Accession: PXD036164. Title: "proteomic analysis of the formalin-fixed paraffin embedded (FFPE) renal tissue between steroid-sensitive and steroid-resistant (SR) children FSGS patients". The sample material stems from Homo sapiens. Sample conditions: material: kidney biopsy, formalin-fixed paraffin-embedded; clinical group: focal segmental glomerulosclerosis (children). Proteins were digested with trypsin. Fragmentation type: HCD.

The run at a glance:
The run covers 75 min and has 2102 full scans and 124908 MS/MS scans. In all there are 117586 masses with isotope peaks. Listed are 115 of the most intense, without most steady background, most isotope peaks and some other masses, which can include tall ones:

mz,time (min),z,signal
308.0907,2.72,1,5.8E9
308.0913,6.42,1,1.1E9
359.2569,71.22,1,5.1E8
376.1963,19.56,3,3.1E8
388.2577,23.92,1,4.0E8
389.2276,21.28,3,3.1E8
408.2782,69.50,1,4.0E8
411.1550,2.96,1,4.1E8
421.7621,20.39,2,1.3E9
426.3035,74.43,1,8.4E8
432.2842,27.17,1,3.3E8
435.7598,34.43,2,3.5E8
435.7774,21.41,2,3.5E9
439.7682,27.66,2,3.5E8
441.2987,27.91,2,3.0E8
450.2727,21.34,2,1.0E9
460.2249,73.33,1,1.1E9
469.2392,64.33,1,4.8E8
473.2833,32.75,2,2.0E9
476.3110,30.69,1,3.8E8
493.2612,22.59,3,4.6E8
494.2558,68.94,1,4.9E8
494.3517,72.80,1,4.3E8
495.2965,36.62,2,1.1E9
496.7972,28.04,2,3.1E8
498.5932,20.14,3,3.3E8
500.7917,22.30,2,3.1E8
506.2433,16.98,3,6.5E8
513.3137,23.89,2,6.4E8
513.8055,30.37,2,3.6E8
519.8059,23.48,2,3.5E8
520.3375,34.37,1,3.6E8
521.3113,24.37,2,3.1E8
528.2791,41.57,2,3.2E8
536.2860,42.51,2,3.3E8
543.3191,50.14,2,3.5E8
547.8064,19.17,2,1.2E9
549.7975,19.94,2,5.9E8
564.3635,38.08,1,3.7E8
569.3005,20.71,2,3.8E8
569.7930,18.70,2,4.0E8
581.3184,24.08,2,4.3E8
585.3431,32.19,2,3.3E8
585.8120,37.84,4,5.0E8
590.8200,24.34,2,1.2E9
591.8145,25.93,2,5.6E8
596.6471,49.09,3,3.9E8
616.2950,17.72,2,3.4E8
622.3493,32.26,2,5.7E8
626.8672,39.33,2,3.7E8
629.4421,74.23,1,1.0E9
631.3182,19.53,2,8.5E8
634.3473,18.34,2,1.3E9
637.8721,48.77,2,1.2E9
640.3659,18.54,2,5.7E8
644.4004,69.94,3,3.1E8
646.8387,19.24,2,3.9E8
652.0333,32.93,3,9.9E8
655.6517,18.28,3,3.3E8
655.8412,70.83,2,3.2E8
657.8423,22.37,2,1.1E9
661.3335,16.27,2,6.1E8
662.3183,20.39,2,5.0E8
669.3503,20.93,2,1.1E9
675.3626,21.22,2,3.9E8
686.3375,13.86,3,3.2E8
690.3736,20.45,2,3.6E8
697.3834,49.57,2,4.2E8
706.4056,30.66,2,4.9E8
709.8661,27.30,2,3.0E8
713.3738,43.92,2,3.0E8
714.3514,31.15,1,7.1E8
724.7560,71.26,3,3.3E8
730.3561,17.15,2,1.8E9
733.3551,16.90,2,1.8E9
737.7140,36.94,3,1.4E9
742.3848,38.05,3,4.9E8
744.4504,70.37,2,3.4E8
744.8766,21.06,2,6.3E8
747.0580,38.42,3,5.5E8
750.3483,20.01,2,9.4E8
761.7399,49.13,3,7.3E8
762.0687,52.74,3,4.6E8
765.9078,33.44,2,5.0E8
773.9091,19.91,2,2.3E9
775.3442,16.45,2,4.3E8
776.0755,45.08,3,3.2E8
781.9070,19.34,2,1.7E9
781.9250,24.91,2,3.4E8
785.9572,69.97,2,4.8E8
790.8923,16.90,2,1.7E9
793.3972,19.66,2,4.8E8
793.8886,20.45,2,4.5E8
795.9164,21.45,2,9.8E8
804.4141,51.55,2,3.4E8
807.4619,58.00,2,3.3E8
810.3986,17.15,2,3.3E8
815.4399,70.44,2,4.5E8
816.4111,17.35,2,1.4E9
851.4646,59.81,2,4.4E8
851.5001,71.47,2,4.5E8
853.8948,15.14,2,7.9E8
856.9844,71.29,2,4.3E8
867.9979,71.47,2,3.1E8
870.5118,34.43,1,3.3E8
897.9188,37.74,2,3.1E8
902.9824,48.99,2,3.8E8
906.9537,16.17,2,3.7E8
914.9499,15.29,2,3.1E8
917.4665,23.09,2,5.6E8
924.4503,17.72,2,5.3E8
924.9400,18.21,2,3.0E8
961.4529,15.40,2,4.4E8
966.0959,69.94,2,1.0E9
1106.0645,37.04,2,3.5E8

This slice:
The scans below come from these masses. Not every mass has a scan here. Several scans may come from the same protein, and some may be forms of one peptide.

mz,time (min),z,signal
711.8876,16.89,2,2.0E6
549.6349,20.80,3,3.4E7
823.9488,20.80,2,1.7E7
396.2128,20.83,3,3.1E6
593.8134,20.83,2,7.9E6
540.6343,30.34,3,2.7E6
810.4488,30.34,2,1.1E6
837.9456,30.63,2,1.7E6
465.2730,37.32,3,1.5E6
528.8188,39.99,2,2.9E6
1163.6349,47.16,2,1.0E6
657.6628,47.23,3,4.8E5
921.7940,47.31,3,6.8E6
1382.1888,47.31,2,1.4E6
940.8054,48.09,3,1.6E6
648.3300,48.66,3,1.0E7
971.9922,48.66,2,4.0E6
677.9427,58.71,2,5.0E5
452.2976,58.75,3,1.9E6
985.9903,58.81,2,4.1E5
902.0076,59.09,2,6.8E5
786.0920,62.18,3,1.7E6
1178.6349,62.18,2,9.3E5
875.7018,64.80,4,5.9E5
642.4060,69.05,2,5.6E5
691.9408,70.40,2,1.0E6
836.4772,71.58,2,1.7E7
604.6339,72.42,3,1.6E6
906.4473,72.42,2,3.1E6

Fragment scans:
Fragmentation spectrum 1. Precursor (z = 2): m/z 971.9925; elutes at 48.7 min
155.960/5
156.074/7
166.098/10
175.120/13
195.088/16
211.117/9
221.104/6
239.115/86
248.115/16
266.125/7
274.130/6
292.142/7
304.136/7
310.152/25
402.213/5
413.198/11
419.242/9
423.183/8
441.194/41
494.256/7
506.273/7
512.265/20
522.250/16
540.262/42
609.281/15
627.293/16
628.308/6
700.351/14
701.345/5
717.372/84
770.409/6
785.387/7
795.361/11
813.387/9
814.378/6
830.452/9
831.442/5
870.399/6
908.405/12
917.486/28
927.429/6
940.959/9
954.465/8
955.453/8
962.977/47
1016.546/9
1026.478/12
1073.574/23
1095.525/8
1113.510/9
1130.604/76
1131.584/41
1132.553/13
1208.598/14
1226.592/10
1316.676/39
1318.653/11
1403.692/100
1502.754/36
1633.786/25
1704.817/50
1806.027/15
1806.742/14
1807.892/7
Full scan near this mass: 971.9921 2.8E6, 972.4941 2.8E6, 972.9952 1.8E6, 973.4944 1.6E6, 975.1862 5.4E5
Peak assignments:
| m/z | ion |
|---|---|
| 175.120 | y1 +R |
| 419.242 | y3 +PF |
| 506.273 | y4 +S |
| 717.372 | y6 +PN |
| 830.452 | y7 +I |
| 917.486 | y8 +S |
| 1016.546 | y9 +V |
| 1073.574 | y10 +G |
| 1130.604 | y11 +G |
| 1316.676 | y12 +W |
| 1403.692 | y13 +S |
| 1502.754 | y14 +V |
| 1633.786 | y15 +M |
| 239.115 | b2 +HT |
| 310.152 | b3 +A |
| 441.194 | b4 +M |
| 540.262 | b5 +V |
| 627.293 | b6 +S |
| 813.387 | b7 +W |
| 870.399 | b8 +G |
| 927.429 | b9 +G |
| 1026.478 | b10 +V |
| 1113.510 | b11 +S |
| 1226.592 | b12 +I |
| 402.213 | y3-NH3 |
| 700.351 | y6-NH3 |
| 221.104 | b2-H2O |
| 292.142 | b3-H2O |
| 423.183 | b4-H2O |
| 522.250 | b5-H2O |
| 609.281 | b6-H2O |
| 795.361 | b7-H2O |
| 1095.525 | b11-H2O |
| 1208.598 | b12-H2O |
| 211.117 | a2 |
| 413.198 | a4 |
| 512.265 | a5 |
| 962.977 | p-H2O 2+ |
| 304.136 | int. TAM |
Proposed sequence: HTAMVSWGGVSIPNSPFR, probability 99%

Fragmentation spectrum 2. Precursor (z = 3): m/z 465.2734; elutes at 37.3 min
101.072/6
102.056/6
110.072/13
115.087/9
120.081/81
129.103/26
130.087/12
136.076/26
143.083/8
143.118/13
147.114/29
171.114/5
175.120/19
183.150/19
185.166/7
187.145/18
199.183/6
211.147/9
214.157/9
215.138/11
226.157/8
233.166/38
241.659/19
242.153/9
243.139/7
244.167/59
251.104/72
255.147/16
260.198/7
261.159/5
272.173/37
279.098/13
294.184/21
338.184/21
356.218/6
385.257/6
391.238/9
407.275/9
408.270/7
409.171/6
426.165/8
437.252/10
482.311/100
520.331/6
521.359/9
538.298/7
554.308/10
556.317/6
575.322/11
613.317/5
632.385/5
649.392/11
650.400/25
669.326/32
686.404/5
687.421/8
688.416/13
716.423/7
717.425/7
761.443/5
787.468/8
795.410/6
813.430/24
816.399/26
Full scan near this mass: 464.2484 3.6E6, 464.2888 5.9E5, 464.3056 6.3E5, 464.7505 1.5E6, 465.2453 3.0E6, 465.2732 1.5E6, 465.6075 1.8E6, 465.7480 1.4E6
Peak assignments:
| m/z | ion |
|---|---|
| 175.120 | y1 +R |
| 272.173 | y2 +P |
| 385.257 | y3 +I |
| 482.311 | y4 +P |
| 241.659 | y4 2+ |
| 338.184 | b3 +TVH |
| 437.252 | b4 +V |
| 538.298 | b5 +T |
| 813.430 | b8 +FAG |
| 255.147 | y2-NH3 |
| 110.072 | imm(H) |
| 120.081 | imm(F) |
Proposed sequence: TVHVTFAGVPIPR, probability 99%

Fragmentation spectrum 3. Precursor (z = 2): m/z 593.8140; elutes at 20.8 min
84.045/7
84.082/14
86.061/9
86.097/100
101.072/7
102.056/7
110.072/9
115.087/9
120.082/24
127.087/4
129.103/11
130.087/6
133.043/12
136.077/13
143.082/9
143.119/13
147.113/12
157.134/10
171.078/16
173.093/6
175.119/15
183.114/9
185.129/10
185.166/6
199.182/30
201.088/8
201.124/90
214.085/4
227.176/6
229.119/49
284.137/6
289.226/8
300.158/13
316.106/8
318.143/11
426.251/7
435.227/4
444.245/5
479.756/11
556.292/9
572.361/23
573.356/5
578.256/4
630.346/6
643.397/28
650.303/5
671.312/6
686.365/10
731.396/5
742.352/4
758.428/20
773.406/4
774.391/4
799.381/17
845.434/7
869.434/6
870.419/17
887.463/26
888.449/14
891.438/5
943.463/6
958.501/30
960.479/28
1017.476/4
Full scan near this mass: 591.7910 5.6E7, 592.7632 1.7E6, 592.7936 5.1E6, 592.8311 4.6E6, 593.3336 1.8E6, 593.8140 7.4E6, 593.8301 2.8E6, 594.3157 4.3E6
Peak assignments:
| m/z | ion |
|---|---|
| 147.113 | y1 +K |
| 289.226 | y2 +K[+14.0157] |
| 572.361 | y4 +PW |
| 643.397 | y5 +A |
| 758.428 | y6 +D |
| 887.463 | y7 +E |
| 444.245 | y7 2+ |
| 958.501 | y8 +A |
| 479.756 | y8 2+ |
| 229.119 | b2 +DL |
| 300.158 | b3 +A |
| 129.103 | y1-H2O |
| 130.087 | y1-NH3 |
| 435.227 | y7-H2O 2+ |
| 201.124 | a2 |
| 157.134 | int. LA-CO |
| 173.093 | int. AE-CO |
| 185.129 | int. LA |
| 201.088 | int. AE |
| 426.251 | int. PWK[+14.0157] |
| 84.045 | imm(E-H2O) |
| 84.082 | imm(K-NH3) |
| 86.097 | imm(L/I) |
| 102.056 | imm(E) |
Proposed sequence: DLAEDAPWK[+14.0157]K, probability 90%

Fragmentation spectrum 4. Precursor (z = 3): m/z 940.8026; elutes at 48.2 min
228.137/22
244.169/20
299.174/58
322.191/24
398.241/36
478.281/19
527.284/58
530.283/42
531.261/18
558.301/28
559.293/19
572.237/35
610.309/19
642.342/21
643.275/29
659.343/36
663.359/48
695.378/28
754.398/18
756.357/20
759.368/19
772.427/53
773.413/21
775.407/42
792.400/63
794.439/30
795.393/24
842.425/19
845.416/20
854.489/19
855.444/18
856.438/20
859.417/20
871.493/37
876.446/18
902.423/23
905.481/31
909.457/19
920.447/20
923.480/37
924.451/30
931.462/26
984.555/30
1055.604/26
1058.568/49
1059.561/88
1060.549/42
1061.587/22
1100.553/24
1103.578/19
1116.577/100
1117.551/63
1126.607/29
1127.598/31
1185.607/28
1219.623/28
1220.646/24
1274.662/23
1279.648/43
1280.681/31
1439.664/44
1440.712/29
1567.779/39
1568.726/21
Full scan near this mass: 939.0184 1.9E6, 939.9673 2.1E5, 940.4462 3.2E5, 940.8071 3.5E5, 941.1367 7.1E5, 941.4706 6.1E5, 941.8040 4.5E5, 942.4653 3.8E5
Peak assignments:
| m/z | ion |
|---|---|
| 322.191 | y2 +FR |
| 478.281 | y4 +GV |
| 663.359 | y6 +GQ |
| 792.400 | y7 +E |
| 905.481 | y8 +I |
| 1059.561 | y10 +PG |
| 530.283 | y10 2+ |
| 1116.577 | y11 +G |
| 1279.648 | y12 +Y |
| 1439.664 | y13 +C[+57.0215] |
| 299.174 | b2 +[+57.0215]-LQ |
| 398.241 | b3 +V |
| 527.284 | b4 +E |
| 695.378 | b6 +PA |
| 794.439 | b7 +V |
| 909.457 | b8 +D |
Proposed sequence: [+57.0215]-LQVEPAVDTSGVQC[+57.0215]YGPGIEGQGVFR, probability 75%

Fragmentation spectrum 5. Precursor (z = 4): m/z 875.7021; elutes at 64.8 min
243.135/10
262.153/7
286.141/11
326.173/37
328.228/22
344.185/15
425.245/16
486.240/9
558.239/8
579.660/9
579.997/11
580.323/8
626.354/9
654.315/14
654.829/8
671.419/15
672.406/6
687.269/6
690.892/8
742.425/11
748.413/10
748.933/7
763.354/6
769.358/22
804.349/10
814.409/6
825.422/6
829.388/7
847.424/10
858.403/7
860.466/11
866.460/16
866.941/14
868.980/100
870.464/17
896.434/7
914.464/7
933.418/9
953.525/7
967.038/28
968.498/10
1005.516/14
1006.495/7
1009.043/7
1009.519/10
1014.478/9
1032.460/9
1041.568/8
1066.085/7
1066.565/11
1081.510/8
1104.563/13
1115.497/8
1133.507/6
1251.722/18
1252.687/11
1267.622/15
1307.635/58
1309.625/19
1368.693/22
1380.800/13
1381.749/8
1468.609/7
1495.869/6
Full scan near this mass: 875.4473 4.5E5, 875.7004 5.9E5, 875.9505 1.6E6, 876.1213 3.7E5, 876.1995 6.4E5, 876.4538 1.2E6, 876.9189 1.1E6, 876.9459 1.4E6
Peak assignments:
| m/z | ion |
|---|---|
| 671.419 | y6 |
| 1251.722 | y12 |
| 1495.869 | y14 +PF |
| 868.980 | y17 2+ +PGS |
| 579.660 | y17 3+ |
| 967.038 | y19 2+ +PV |
| 804.349 | b7 |
| 1032.460 | b9 +EV |
| 1133.507 | b10 +T |
| 1468.609 | b13 +YDG |
| 1380.800 | y13-H2O |
| 1381.749 | y13-NH3 |
| 690.892 | y13-H2O 2+ |
| 860.466 | y17-NH3 2+ |
| 687.269 | b6-H2O |
| 1115.497 | b10-H2O |
| 486.240 | int. PGSPF |
| 579.997 | y17 3+ 13C |
Proposed sequence: EEGPYEVEVTYDGVPVPGSPFPLEAVAPTK[+14.0157]PSK, probability 35%

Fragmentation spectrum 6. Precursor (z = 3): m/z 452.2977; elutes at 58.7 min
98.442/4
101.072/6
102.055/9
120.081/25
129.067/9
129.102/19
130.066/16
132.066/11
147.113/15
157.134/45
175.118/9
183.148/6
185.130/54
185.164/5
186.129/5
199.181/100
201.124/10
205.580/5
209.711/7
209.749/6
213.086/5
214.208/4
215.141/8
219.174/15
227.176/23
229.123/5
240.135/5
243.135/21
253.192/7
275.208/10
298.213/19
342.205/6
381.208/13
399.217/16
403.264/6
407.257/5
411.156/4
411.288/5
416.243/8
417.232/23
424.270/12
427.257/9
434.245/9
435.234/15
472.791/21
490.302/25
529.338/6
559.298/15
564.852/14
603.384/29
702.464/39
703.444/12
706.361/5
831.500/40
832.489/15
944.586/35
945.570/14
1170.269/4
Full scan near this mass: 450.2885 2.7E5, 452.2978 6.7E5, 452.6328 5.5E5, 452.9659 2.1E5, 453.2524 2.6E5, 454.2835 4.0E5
Peak assignments:
| m/z | ion |
|---|---|
| 147.113 | y1 +K |
| 275.208 | y2 +K |
| 403.264 | y3 +Q |
| 490.302 | y4 +S |
| 603.384 | y5 +L |
| 702.464 | y6 +V |
| 831.500 | y7 +E |
| 416.243 | y7 2+ |
| 944.586 | y8 +L |
| 472.791 | y8 2+ |
| 529.338 | y9 2+ +L |
| 564.852 | y10 2+ +A |
| 227.176 | b2 +LI |
| 298.213 | b3 +A |
| 129.102 | y1-H2O |
| 199.181 | a2 |
| 157.134 | int. IA-CO |
| 185.130 | int. IA |
| 201.124 | int. LS |
| 215.141 | int. LE-CO |
| 243.135 | int. LE |
| 342.205 | int. LEV |
| 427.257 | int. ALLE |
| 101.072 | imm(Q) |
| 102.055 | imm(E) |
Proposed sequence: LIALLEVLSQKK, probability 99%

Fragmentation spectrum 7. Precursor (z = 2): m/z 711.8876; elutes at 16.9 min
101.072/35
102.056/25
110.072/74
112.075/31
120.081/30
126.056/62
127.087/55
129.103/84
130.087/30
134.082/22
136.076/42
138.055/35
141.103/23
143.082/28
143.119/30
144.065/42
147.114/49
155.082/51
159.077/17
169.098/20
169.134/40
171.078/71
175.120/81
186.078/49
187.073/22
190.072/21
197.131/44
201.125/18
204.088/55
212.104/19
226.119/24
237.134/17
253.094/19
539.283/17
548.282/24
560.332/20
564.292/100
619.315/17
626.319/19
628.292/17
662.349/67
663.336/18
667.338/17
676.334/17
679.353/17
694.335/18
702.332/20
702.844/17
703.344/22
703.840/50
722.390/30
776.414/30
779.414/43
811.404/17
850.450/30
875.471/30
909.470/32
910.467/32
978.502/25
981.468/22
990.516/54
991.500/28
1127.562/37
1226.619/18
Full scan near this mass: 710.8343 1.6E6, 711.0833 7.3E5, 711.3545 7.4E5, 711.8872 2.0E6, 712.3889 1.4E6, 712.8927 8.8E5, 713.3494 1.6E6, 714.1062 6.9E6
Peak assignments:
| m/z | ion |
|---|---|
| 147.114 | y1 +K |
| 560.332 | y5 |
| 776.414 | y7 +TD |
| 875.471 | y8 +V |
| 990.516 | y9 +D |
| 1127.562 | y10 +H |
| 564.292 | y10 2+ |
| 1226.619 | y11 +V |
| 662.349 | y12 2+ +P |
| 197.131 | b2 +VP |
| 548.282 | b5 +VHD |
| 129.103 | y1-H2O |
| 130.087 | y1-NH3 |
| 169.134 | a2 |
| 110.072 | imm(H) |
Proposed sequence: VPVHDVTDASK[+27.9949]VK, probability 70% or VPVHDVTDAS[+27.9949]KVK, probability 15%

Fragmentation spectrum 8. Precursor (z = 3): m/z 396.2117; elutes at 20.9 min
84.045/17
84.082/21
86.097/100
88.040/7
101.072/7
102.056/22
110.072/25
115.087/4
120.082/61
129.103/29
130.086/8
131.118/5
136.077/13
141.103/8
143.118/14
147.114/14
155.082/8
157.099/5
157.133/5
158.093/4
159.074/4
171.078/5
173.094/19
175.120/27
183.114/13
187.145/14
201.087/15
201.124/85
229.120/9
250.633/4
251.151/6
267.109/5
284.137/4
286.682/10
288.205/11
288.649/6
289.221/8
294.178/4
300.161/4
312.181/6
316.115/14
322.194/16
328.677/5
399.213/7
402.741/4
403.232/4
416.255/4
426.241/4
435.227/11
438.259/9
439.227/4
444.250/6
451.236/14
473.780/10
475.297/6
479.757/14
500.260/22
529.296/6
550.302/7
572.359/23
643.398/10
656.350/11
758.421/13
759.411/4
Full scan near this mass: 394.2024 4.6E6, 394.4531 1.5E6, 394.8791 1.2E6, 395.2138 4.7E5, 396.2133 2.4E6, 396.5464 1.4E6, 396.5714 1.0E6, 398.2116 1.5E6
Same neutral mass as scan 3, at another charge and at about the same time. The peaks in common include scan 3's b2, b3, y1, y2, y4, y5, y6 and y8 2+.
Peak assignments:
| m/z | ion |
|---|---|
| 147.114 | y1 +K |
| 289.221 | y2 +K[+14.0157] |
| 475.297 | y3 +W |
| 572.359 | y4 +P |
| 286.682 | y4 2+ |
| 643.398 | y5 +A |
| 758.421 | y6 +D |
| 479.757 | y8 2+ +AE |
| 229.120 | b2 +DL |
| 300.161 | b3 +A |
| 129.103 | y1-H2O |
| 130.086 | y1-NH3 |
| 435.227 | y7-H2O 2+ |
| 88.040 | a1 |
| 201.124 | a2 |
| 316.115 | int. AED |
| 84.045 | imm(E-H2O) |
| 84.082 | imm(K-NH3) |
| 86.097 | imm(L/I) |
| 102.056 | imm(E) |
Proposed sequence: DLAEDAPWK[+14.0157]K, probability 90%

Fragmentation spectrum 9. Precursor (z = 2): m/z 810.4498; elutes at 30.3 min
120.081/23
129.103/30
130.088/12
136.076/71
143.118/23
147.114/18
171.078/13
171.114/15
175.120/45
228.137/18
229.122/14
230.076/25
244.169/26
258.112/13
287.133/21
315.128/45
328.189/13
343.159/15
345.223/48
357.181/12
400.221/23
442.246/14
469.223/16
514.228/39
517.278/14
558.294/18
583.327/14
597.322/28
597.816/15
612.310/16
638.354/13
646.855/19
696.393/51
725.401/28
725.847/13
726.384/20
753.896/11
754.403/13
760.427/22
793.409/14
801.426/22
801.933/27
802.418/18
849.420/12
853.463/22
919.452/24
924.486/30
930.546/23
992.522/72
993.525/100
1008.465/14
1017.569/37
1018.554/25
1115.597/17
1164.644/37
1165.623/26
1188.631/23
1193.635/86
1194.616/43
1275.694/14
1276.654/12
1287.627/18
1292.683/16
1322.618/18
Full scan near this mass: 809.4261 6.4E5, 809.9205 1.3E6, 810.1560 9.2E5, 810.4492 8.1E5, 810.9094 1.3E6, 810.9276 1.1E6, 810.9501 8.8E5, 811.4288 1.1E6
Peak assignments:
| m/z | ion |
|---|---|
| 175.120 | y1 +R |
| 345.223 | y3 +AV |
| 517.278 | y5 +GD |
| 760.427 | y7 +TK[+14.0157] |
| 930.546 | y9 +GL |
| 1017.569 | y10 +S |
| 1164.644 | y11 +F |
| 1292.683 | y12 +Q |
| 646.855 | y12 2+ |
| 696.393 | y13 2+ +V |
| 753.896 | y14 2+ +D |
| 229.122 | b2 +LD |
| 328.189 | b3 +V |
| 442.246 | y4-H2O |
| 1275.694 | y12-NH3 |
| 638.354 | y12-NH3 2+ |
| 801.426 | p-H2O 2+ |
| 801.933 | p-NH3 2+ |
| 120.081 | imm(F) |
| 754.403 | y14 2+ 13C |
Proposed sequence: LDVQFSGLTK[+14.0157]GDAVR, probability 85%

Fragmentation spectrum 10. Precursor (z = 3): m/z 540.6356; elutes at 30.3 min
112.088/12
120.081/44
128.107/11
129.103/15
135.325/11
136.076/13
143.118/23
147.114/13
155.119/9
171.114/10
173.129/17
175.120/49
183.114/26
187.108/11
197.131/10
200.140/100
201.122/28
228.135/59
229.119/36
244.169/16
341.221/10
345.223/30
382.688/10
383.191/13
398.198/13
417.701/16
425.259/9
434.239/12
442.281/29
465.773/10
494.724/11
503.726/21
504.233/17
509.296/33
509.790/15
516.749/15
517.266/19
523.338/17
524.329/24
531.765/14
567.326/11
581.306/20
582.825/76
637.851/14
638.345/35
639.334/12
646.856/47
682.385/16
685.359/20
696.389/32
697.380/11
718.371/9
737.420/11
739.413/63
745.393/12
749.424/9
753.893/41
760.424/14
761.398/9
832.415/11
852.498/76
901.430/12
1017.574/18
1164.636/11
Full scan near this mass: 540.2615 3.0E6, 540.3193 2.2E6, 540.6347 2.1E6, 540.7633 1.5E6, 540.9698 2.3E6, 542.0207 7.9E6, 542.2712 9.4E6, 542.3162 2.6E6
The same neutral mass as scan 9, in a different charge state and at about the same time. The peaks in common include that scan's y3, y5, y7, y10, y11, y12 2+, y13 2+ and y14 2+.
Peak assignments:
| m/z | ion |
|---|---|
| 175.120 | y1 +R |
| 345.223 | y3 +AV |
| 517.266 | y5 +GD |
| 760.424 | y7 +TK[+14.0157] |
| 465.773 | y9 2+ +GL |
| 1017.574 | y10 +S |
| 509.296 | y10 2+ |
| 1164.636 | y11 +F |
| 582.825 | y11 2+ |
| 646.856 | y12 2+ +Q |
| 696.389 | y13 2+ +V |
| 753.893 | y14 2+ +D |
| 229.119 | b2 +LD |
| 638.345 | b12 2+ |
| 637.851 | y12-H2O 2+ |
| 745.393 | y14-NH3 2+ |
| 201.122 | a2 |
| 112.088 | imm(R-NH3) |
| 120.081 | imm(F) |
Proposed sequence: LDVQFSGLTK[+14.0157]GDAVR, probability 85%

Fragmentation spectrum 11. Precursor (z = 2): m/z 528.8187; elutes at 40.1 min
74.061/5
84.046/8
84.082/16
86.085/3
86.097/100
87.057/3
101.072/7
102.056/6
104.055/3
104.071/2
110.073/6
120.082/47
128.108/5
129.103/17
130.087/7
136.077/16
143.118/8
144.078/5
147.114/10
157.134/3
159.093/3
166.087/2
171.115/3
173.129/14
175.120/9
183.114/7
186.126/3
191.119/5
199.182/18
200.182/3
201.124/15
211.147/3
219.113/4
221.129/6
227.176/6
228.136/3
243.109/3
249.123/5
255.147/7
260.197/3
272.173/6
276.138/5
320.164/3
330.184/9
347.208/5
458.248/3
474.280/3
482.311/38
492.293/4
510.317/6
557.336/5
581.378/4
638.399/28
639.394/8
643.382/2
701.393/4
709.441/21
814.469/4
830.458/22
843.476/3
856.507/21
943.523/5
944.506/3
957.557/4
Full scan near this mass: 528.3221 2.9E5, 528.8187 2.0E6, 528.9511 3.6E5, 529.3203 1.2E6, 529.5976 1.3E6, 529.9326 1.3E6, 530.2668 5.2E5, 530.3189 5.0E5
Relative to scan 2, the neutral mass is about 337.18 Da lighter. Shared peaks include scan 2's y1, y2 and y4. Moved by the same mass: that scan's b5 to 201.124 (b2 here).
Peak assignments:
| m/z | ion |
|---|---|
| 175.120 | y1 +R |
| 272.173 | y2 +P |
| 482.311 | y4 +PI |
| 581.378 | y5 +V |
| 638.399 | y6 +G |
| 709.441 | y7 +A |
| 856.507 | y8 +F |
| 957.557 | y9 +T |
| 201.124 | b2 +VT |
| 255.147 | y2-NH3 |
| 183.114 | b2-H2O |
| 330.184 | b3-H2O |
| 173.129 | a2 |
| 191.119 | int. FA-CO |
| 219.113 | int. FA |
| 221.129 | int. TF-CO |
| 228.136 | int. AGV |
| 249.123 | int. TF |
| 276.138 | int. FAG |
| 320.164 | int. TFA |
| 74.061 | imm(T) |
| 86.097 | imm(L/I) |
| 120.082 | imm(F) |
Proposed sequence: VTFAGVPIPR, probability 99%

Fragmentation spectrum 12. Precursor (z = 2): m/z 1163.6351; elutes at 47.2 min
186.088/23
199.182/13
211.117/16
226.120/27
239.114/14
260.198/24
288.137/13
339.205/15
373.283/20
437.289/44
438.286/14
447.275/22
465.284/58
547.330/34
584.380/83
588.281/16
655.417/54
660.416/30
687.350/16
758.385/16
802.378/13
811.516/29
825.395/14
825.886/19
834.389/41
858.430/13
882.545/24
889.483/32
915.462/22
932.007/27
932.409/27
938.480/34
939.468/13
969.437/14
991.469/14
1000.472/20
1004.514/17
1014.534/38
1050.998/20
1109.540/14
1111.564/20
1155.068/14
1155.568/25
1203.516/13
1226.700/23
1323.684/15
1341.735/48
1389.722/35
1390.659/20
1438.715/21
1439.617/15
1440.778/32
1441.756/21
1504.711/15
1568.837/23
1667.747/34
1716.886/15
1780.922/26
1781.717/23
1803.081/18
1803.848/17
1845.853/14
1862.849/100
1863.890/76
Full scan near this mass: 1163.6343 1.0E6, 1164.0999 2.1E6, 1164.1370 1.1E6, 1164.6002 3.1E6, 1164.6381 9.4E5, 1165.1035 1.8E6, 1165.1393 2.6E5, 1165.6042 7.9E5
Peak assignments:
| m/z | ion |
|---|---|
| 584.380 | y5 |
| 655.417 | y6 +A |
| 811.516 | y8 +GV |
| 882.545 | y9 +A |
| 1226.700 | y12 +TSK[+27.9949] |
| 1341.735 | y13 +D |
| 1440.778 | y14 +V |
| 1568.837 | y15 +Q |
| 1014.534 | y19 2+ |
| 186.088 | b2 +AN |
| 758.385 | b7 |
| 339.205 | int. LPQ |
| 588.281 | int. PQSFQ |
| 687.350 | int. PQSFQV |
Proposed sequence: ANLPQSFQVDTSK[+27.9949]AGVAPLQVK, probability 40%

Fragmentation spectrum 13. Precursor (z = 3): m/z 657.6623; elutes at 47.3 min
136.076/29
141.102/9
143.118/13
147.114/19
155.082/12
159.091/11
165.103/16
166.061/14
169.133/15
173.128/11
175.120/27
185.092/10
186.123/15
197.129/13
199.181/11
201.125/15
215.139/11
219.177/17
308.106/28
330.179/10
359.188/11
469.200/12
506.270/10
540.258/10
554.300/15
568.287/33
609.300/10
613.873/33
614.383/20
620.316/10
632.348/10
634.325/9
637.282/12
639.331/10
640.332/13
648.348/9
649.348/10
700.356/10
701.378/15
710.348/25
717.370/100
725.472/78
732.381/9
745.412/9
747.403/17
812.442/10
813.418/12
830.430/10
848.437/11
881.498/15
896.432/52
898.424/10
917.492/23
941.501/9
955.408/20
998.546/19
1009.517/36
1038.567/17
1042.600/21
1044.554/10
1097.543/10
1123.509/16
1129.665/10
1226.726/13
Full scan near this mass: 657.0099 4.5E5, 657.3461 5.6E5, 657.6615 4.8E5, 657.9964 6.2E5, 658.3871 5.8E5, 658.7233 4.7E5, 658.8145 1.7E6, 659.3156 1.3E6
Peak assignments:
| m/z | ion |
|---|---|
| 175.120 | y1 +R |
| 506.270 | y4 +SPF |
| 620.316 | y5 +N |
| 717.370 | y6 +P |
| 359.188 | y6 2+ |
| 917.492 | y8 +SI |
| 166.061 | b1 +[+27.9949]-H |
| 955.408 | b9 |
| 812.442 | y7-H2O |
| 813.418 | y7-NH3 |
| 998.546 | y9-H2O |
| 637.282 | b6-H2O |
| 469.200 | b9-H2O 2+ |
| 1123.509 | b11-H2O |
| 159.091 | imm(W) |
Proposed sequence: [+27.9949]-HTAMVSWGGVSIPNSPFR, probability 30% or HTAMVS[+27.9949]WGGVSIPNSPFR, probability 5%

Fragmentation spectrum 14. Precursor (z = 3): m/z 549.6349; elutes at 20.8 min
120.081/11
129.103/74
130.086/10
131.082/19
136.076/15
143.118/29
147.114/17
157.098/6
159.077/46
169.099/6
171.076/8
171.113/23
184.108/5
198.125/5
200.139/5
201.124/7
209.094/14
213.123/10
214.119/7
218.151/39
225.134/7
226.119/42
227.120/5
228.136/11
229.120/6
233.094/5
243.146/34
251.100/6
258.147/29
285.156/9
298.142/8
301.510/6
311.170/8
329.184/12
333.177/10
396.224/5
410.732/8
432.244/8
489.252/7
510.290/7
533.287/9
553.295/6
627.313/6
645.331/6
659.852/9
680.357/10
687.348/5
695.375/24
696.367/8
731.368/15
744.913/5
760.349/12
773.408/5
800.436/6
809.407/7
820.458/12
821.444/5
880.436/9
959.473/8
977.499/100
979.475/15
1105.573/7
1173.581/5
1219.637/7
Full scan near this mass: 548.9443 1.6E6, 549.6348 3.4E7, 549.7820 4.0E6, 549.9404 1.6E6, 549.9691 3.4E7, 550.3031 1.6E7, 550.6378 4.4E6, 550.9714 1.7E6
Peak assignments:
| m/z | ion |
|---|---|
| 147.114 | y1 +K |
| 218.151 | y2 +A |
| 333.177 | y3 +D |
| 432.244 | y4 +V |
| 533.287 | y5 +T |
| 680.357 | y6 +F |
| 809.407 | y7 +E |
| 880.436 | y8 +A |
| 977.499 | y9 +P |
| 489.252 | y9 2+ |
| 1105.573 | y10 +K |
| 553.295 | y10 2+ |
| 1219.637 | y11 +N |
| 659.852 | y12 2+ +V |
| 695.375 | y13 2+ +A |
| 744.913 | y14 2+ +V |
| 773.408 | y15 2+ +G |
| 159.077 | b2 +TG |
| 258.147 | b3 +V |
| 329.184 | b4 +A |
| 129.103 | y1-H2O |
| 130.086 | y1-NH3 |
| 200.139 | y2-H2O |
| 201.124 | y2-NH3 |
| 959.473 | y9-H2O |
| 311.170 | b4-H2O |
| 820.458 | b9-H2O |
| 821.444 | b9-NH3 |
| 410.732 | b9-H2O 2+ |
| 131.082 | a2 |
| 143.118 | int. VA-CO |
| 157.098 | int. GV |
| 169.099 | int. PA |
| 171.113 | int. VA |
| 214.119 | int. VN |
| 228.136 | int. GVA |
| 243.146 | int. NK |
| 285.156 | int. AVN |
| 298.142 | int. PAE |
| 645.331 | int. PAEFTV |
| 120.081 | imm(F) |
Proposed sequence: TGVAVNKPAEFTVDAK, probability 99%

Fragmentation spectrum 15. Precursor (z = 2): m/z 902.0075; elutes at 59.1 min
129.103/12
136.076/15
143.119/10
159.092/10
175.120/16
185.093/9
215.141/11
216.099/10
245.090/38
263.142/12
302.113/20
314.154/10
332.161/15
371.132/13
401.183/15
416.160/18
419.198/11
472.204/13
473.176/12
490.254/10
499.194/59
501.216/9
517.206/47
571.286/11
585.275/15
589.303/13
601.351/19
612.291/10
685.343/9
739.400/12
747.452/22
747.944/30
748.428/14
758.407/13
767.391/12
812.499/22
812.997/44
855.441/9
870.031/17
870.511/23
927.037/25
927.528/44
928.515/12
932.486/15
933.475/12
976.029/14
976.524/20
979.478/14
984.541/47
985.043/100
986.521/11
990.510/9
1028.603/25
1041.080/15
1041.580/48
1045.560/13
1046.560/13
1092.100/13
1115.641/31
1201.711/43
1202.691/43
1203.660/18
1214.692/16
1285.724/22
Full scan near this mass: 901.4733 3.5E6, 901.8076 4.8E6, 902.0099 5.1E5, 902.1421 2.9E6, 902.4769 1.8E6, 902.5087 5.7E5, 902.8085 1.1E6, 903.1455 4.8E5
Peak assignments:
| m/z | ion |
|---|---|
| 1028.603 | y9 |
| 1115.641 | y10 +S |
| 1214.692 | y11 +V |
| 1285.724 | y12 +A |
| 185.093 | b2 +SP |
| 332.161 | b3 +F |
| 419.198 | b4 +S |
| 589.303 | b6 +VA |
| 129.103 | y1-H2O |
| 314.154 | b3-H2O |
| 401.183 | b4-H2O |
| 571.286 | b6-H2O |
Proposed sequence: SPFSVAVSPSLDLSK[+27.9949]IK, probability 30% or SPFSVAVSPSLDLSKIK[+27.9949], probability 5%

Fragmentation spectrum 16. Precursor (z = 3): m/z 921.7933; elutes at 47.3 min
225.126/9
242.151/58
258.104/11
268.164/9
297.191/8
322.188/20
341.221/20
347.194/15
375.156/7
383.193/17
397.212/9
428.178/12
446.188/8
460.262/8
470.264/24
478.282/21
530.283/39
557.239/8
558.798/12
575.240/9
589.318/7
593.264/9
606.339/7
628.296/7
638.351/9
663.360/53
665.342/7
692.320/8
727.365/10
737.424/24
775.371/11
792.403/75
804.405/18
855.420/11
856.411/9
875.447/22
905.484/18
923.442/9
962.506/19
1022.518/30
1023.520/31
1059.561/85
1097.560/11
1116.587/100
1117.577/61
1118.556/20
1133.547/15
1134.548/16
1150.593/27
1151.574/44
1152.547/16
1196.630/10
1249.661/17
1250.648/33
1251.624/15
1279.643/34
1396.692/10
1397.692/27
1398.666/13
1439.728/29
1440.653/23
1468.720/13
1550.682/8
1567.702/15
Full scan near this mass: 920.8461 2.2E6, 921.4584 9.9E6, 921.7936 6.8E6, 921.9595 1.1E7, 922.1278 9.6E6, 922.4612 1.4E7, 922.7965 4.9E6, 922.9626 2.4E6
Peak assignments:
| m/z | ion |
|---|---|
| 322.188 | y2 +FR |
| 478.282 | y4 +GV |
| 606.339 | y5 +Q |
| 663.360 | y6 +G |
| 792.403 | y7 +E |
| 905.484 | y8 +I |
| 962.506 | y9 +G |
| 1059.561 | y10 +P |
| 530.283 | y10 2+ |
| 1116.587 | y11 +G |
| 558.798 | y11 2+ |
| 1279.643 | y12 +Y |
| 242.151 | b2 +LQ |
| 341.221 | b3 +V |
| 470.264 | b4 +E |
| 638.351 | b6 +PA |
| 737.424 | b7 +V |
| 1097.560 | b11 |
| 1196.630 | b12 +V |
| 589.318 | y5-NH3 |
| 775.371 | y7-NH3 |
| 225.126 | b2-NH3 |
| 1022.518 | b10-H2O |
| 268.164 | int. PAV |
| 383.193 | int. PAVD |
| 397.212 | int. VEPA |
| 1023.520 | b10-H2O 13C |
Proposed sequence: LQVEPAVDTSGVQC[+57.0215]YGPGIEGQGVFR, probability 99%

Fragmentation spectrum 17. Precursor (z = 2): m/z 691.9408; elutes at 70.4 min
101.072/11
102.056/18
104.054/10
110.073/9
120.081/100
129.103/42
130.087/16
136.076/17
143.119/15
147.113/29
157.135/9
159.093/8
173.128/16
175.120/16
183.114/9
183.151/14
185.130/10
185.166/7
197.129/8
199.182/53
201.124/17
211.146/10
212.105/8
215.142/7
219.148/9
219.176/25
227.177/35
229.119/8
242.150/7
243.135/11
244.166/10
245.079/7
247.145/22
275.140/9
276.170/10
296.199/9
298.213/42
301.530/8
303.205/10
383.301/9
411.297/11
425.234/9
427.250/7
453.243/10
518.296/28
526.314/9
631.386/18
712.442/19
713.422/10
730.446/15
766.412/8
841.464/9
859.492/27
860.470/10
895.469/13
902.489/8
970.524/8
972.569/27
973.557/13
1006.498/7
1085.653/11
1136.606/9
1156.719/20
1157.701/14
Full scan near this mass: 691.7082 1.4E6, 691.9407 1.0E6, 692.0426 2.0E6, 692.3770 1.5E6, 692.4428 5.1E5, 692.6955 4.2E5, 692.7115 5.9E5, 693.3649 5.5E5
Against scan 6, the neutral mass is about 28.00 Da heavier. The peaks in common include that scan's b2, b3 and y1. Moved by the same mass: that scan's y2 to 303.205, y4 to 518.296, y5 to 631.386, y6 to 730.446, y7 to 859.492.
Peak assignments:
| m/z | ion |
|---|---|
| 147.113 | y1 +K |
| 303.205 | y2 +K[+27.9949] |
| 518.296 | y4 +SQ |
| 631.386 | y5 +L |
| 730.446 | y6 +V |
| 859.492 | y7 +E |
| 972.569 | y8 +L |
| 1085.653 | y9 +L |
| 227.177 | b2 +LI |
| 298.213 | b3 +A |
| 411.297 | b4 +L |
| 129.103 | y1-H2O |
| 130.087 | y1-NH3 |
| 712.442 | y6-H2O |
| 713.422 | y6-NH3 |
| 199.182 | a2 |
| 383.301 | a4 |
| 101.072 | imm(Q) |
| 102.056 | imm(E) |
Proposed sequence: LIALLEVLSQK[+27.9949]K, probability 90%

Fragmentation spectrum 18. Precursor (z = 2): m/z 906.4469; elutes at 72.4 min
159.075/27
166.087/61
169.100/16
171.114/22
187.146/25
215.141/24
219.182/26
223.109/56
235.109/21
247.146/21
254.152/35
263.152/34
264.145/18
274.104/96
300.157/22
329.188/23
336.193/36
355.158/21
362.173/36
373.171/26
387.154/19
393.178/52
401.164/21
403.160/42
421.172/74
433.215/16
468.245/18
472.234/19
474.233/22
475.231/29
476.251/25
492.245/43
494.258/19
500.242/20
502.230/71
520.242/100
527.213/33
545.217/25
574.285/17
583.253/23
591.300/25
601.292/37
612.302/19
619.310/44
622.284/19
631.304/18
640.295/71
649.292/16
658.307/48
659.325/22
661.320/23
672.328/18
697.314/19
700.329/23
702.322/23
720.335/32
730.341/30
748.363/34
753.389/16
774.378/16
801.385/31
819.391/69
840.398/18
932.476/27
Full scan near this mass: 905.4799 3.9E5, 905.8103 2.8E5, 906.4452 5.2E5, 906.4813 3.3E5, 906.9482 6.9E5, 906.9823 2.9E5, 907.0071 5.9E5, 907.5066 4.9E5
Peak assignments:
| m/z | ion |
|---|---|
| 166.087 | y1 +F |
| 223.109 | y2 +G |
| 336.193 | y3 +L |
| 494.258 | y5 +GT |
| 159.075 | b2 +SA |
| 274.104 | b3 +D |
| 421.172 | b4 +F |
| 520.242 | b5 +V |
| 619.310 | b6 +V |
| 819.391 | b8 +EA |
| 932.476 | b9 +I |
| 476.251 | y5-H2O |
| 403.160 | b4-H2O |
| 502.230 | b5-H2O |
| 730.341 | b7-H2O |
| 801.385 | b8-H2O |
| 393.178 | a4 |
| 492.245 | a5 |
| 171.114 | int. IG |
| 187.146 | int. TL-CO |
| 215.141 | int. TL |
| 247.146 | int. FV |
| 300.157 | int. VEA |
| 362.173 | int. DFV |
| 373.171 | int. DVGT |
| 387.154 | int. GDDV |
Proposed sequence: SADFVVEAIGDDVGTLGF, probability 99%

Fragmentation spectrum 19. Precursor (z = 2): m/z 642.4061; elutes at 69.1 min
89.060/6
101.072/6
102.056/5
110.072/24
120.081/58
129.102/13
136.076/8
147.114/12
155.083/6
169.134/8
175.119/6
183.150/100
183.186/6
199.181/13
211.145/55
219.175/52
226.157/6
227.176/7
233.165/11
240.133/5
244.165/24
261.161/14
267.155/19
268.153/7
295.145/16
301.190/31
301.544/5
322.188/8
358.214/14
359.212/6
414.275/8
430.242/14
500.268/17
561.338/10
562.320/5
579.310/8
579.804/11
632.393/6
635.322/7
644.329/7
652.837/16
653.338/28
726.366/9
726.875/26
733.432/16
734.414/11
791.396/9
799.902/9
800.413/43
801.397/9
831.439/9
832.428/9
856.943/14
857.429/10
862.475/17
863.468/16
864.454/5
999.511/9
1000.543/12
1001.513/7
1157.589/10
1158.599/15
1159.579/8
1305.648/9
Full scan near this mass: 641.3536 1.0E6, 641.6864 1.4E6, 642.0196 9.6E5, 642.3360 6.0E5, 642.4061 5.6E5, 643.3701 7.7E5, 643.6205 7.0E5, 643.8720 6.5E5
Peak assignments: none
Proposed sequence: no peptide assigned

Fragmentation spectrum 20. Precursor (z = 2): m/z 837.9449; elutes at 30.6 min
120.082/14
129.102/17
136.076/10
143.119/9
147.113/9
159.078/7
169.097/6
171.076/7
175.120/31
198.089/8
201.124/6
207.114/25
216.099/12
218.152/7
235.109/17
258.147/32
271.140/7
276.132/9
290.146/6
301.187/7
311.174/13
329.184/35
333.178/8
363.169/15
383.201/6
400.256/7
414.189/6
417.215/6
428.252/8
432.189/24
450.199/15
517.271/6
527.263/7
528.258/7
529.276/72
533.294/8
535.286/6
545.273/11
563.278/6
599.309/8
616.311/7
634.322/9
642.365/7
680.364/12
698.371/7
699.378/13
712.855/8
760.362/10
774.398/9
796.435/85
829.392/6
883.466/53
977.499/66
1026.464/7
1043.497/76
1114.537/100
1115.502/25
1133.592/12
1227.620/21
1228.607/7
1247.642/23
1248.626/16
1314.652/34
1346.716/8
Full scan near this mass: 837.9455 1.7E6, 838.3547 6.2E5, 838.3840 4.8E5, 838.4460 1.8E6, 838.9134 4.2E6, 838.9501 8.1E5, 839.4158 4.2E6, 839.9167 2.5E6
Compared with scan 14, this peptide measures about 27.99 Da heavier. Recurring here: that scan's b3, b4, y1, y2, y3, y5, y6 and y9. Moved by the same mass: scan 14's y11 to 1247.642.
Peak assignments:
| m/z | ion |
|---|---|
| 147.113 | y1 +K |
| 218.152 | y2 +A |
| 333.178 | y3 +D |
| 533.294 | y5 +TV |
| 680.364 | y6 +F |
| 977.499 | y9 +PAE |
| 1133.592 | y10 +K[+27.9949] |
| 1247.642 | y11 +N |
| 1346.716 | y12 +V |
| 159.078 | b2 +TG |
| 258.147 | b3 +V |
| 329.184 | b4 +A |
| 428.252 | b5 +V |
| 129.102 | y1-H2O |
| 201.124 | y2-NH3 |
| 311.174 | b4-H2O |
| 563.278 | b11-NH3 2+ |
| 301.187 | a4 |
| 400.256 | a5 |
| 120.082 | imm(F) |
Proposed sequence: TGVAVNK[+27.9949]PAEFTVDAK, probability 90%

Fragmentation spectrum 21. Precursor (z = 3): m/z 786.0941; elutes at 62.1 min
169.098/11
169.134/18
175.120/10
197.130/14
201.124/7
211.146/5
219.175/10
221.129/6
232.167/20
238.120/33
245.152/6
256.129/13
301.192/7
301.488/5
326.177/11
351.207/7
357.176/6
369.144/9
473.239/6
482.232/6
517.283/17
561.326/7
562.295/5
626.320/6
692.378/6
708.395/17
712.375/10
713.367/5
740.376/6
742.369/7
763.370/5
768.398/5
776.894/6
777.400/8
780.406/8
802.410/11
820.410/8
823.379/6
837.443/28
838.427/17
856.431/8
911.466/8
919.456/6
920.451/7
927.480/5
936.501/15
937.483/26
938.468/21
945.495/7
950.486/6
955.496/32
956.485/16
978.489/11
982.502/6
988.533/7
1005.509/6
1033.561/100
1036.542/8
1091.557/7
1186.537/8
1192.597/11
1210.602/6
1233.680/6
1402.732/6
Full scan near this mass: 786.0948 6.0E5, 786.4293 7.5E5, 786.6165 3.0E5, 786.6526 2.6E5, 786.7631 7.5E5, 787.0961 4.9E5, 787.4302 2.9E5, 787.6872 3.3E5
Peak assignments: none
Proposed sequence: no reliable match

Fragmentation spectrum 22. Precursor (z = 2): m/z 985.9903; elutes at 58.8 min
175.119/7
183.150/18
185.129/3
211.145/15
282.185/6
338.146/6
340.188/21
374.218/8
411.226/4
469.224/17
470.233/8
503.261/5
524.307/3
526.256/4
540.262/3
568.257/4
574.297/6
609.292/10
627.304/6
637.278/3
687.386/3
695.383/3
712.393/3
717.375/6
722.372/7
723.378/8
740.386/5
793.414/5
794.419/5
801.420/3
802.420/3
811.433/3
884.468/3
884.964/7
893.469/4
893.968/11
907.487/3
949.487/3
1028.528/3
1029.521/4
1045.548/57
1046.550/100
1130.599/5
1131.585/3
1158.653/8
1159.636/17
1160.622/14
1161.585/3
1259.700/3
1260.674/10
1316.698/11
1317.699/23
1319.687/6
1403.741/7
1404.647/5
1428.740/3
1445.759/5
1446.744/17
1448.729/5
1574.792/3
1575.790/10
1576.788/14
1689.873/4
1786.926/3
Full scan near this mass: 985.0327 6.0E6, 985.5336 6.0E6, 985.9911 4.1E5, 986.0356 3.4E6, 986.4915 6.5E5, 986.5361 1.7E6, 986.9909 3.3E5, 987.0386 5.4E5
Peak assignments:
| m/z | ion |
|---|---|
| 175.119 | y1 +R |
| 717.375 | y6 |
| 1130.599 | y11 |
| 1316.698 | y12 +W |
| 338.146 | b3 +[+27.9949]-HTA |
| 568.257 | b5 +MV |
| 637.278 | b6-H2O |
| 540.262 | a5 |
Proposed sequence: [+27.9949]-HTAMVSWGGVSIPNSPFR, probability 35%

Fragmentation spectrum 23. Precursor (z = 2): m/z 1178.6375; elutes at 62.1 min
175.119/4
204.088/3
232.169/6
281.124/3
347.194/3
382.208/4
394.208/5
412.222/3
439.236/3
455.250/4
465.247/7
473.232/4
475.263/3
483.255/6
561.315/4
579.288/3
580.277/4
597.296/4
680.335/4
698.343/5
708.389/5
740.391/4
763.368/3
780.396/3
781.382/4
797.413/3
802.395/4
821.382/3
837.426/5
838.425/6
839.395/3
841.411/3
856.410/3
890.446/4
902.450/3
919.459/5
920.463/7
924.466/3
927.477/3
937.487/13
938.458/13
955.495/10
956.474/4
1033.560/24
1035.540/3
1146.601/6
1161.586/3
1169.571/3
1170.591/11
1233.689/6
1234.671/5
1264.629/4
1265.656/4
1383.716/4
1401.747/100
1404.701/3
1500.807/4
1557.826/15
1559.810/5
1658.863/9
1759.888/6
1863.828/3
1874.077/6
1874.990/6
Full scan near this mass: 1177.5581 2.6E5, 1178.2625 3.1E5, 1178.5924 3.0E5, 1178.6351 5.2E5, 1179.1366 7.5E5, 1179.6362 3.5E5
Peak assignments: none
Proposed sequence: unknown

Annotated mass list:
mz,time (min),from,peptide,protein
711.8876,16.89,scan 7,VPVHDVTDASK[+27.9949]VK (site uncertain),FLNA
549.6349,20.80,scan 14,TGVAVNKPAEFTVDAK,FLNA
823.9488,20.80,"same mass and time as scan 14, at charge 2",TGVAVNKPAEFTVDAK,FLNA
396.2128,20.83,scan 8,DLAEDAPWK[+14.0157]K,FLNA (or a close relative)
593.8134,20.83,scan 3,DLAEDAPWK[+14.0157]K,FLNA (or a close relative)
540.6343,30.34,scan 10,LDVQFSGLTK[+14.0157]GDAVR,FLNA
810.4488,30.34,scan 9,LDVQFSGLTK[+14.0157]GDAVR,FLNA
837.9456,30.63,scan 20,TGVAVNK[+27.9949]PAEFTVDAK,FLNA
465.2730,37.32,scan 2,TVHVTFAGVPIPR,FLNA
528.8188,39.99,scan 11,VTFAGVPIPR,FLNA
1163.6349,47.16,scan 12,ANLPQSFQVDTSK[+27.9949]AGVAPLQVK (only a guess),"FLNA, if the peptide is right"
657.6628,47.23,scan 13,[+27.9949]-HTAMVSWGGVSIPNSPFR (only a guess),"FLNA, if the peptide is right"
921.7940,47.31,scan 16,LQVEPAVDTSGVQC[+57.0215]YGPGIEGQGVFR,FLNA
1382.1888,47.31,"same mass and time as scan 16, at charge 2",LQVEPAVDTSGVQC[+57.0215]YGPGIEGQGVFR,FLNA
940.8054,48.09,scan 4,[+57.0215]-LQVEPAVDTSGVQC[+57.0215]YGPGIEGQGVFR (uncertain),"FLNA, if the peptide is right"
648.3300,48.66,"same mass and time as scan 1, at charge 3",HTAMVSWGGVSIPNSPFR,FLNA
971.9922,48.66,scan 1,HTAMVSWGGVSIPNSPFR,FLNA
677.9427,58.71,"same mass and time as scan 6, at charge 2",LIALLEVLSQKK,FLNA
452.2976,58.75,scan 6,LIALLEVLSQKK,FLNA
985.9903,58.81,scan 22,[+27.9949]-HTAMVSWGGVSIPNSPFR (only a guess),"FLNA, if the peptide is right"
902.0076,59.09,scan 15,SPFSVAVSPSLDLSK[+27.9949]IK (only a guess),"FLNA, if the peptide is right"
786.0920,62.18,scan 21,unassigned,-
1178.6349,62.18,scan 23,unassigned,-
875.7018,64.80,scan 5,EEGPYEVEVTYDGVPVPGSPFPLEAVAPTK[+14.0157]PSK (only a guess),"FLNA, if the peptide is right"
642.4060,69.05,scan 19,unassigned,-
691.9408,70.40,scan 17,LIALLEVLSQK[+27.9949]K,FLNA
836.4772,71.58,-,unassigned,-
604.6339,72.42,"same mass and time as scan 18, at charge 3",SADFVVEAIGDDVGTLGF,FLNA
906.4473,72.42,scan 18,SADFVVEAIGDDVGTLGF,FLNA

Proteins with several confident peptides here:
- Scans 1, 2, 3, 6, 7, 8, 9, 10, 11, 14, 16, 17, 18 and 20: 10 peptides of Filamin-A (FLNA, P21333). These scans cover residues 34-43, 77-88, 455-467, 594-611, 685-700, 743-760, 907-921, 1247-1272 and 1440-1452 of its 2647 residues. 1 of the peptides could also come from a close relative. Scans 4, 5, 12, 13, 15 and 22 may belong here too.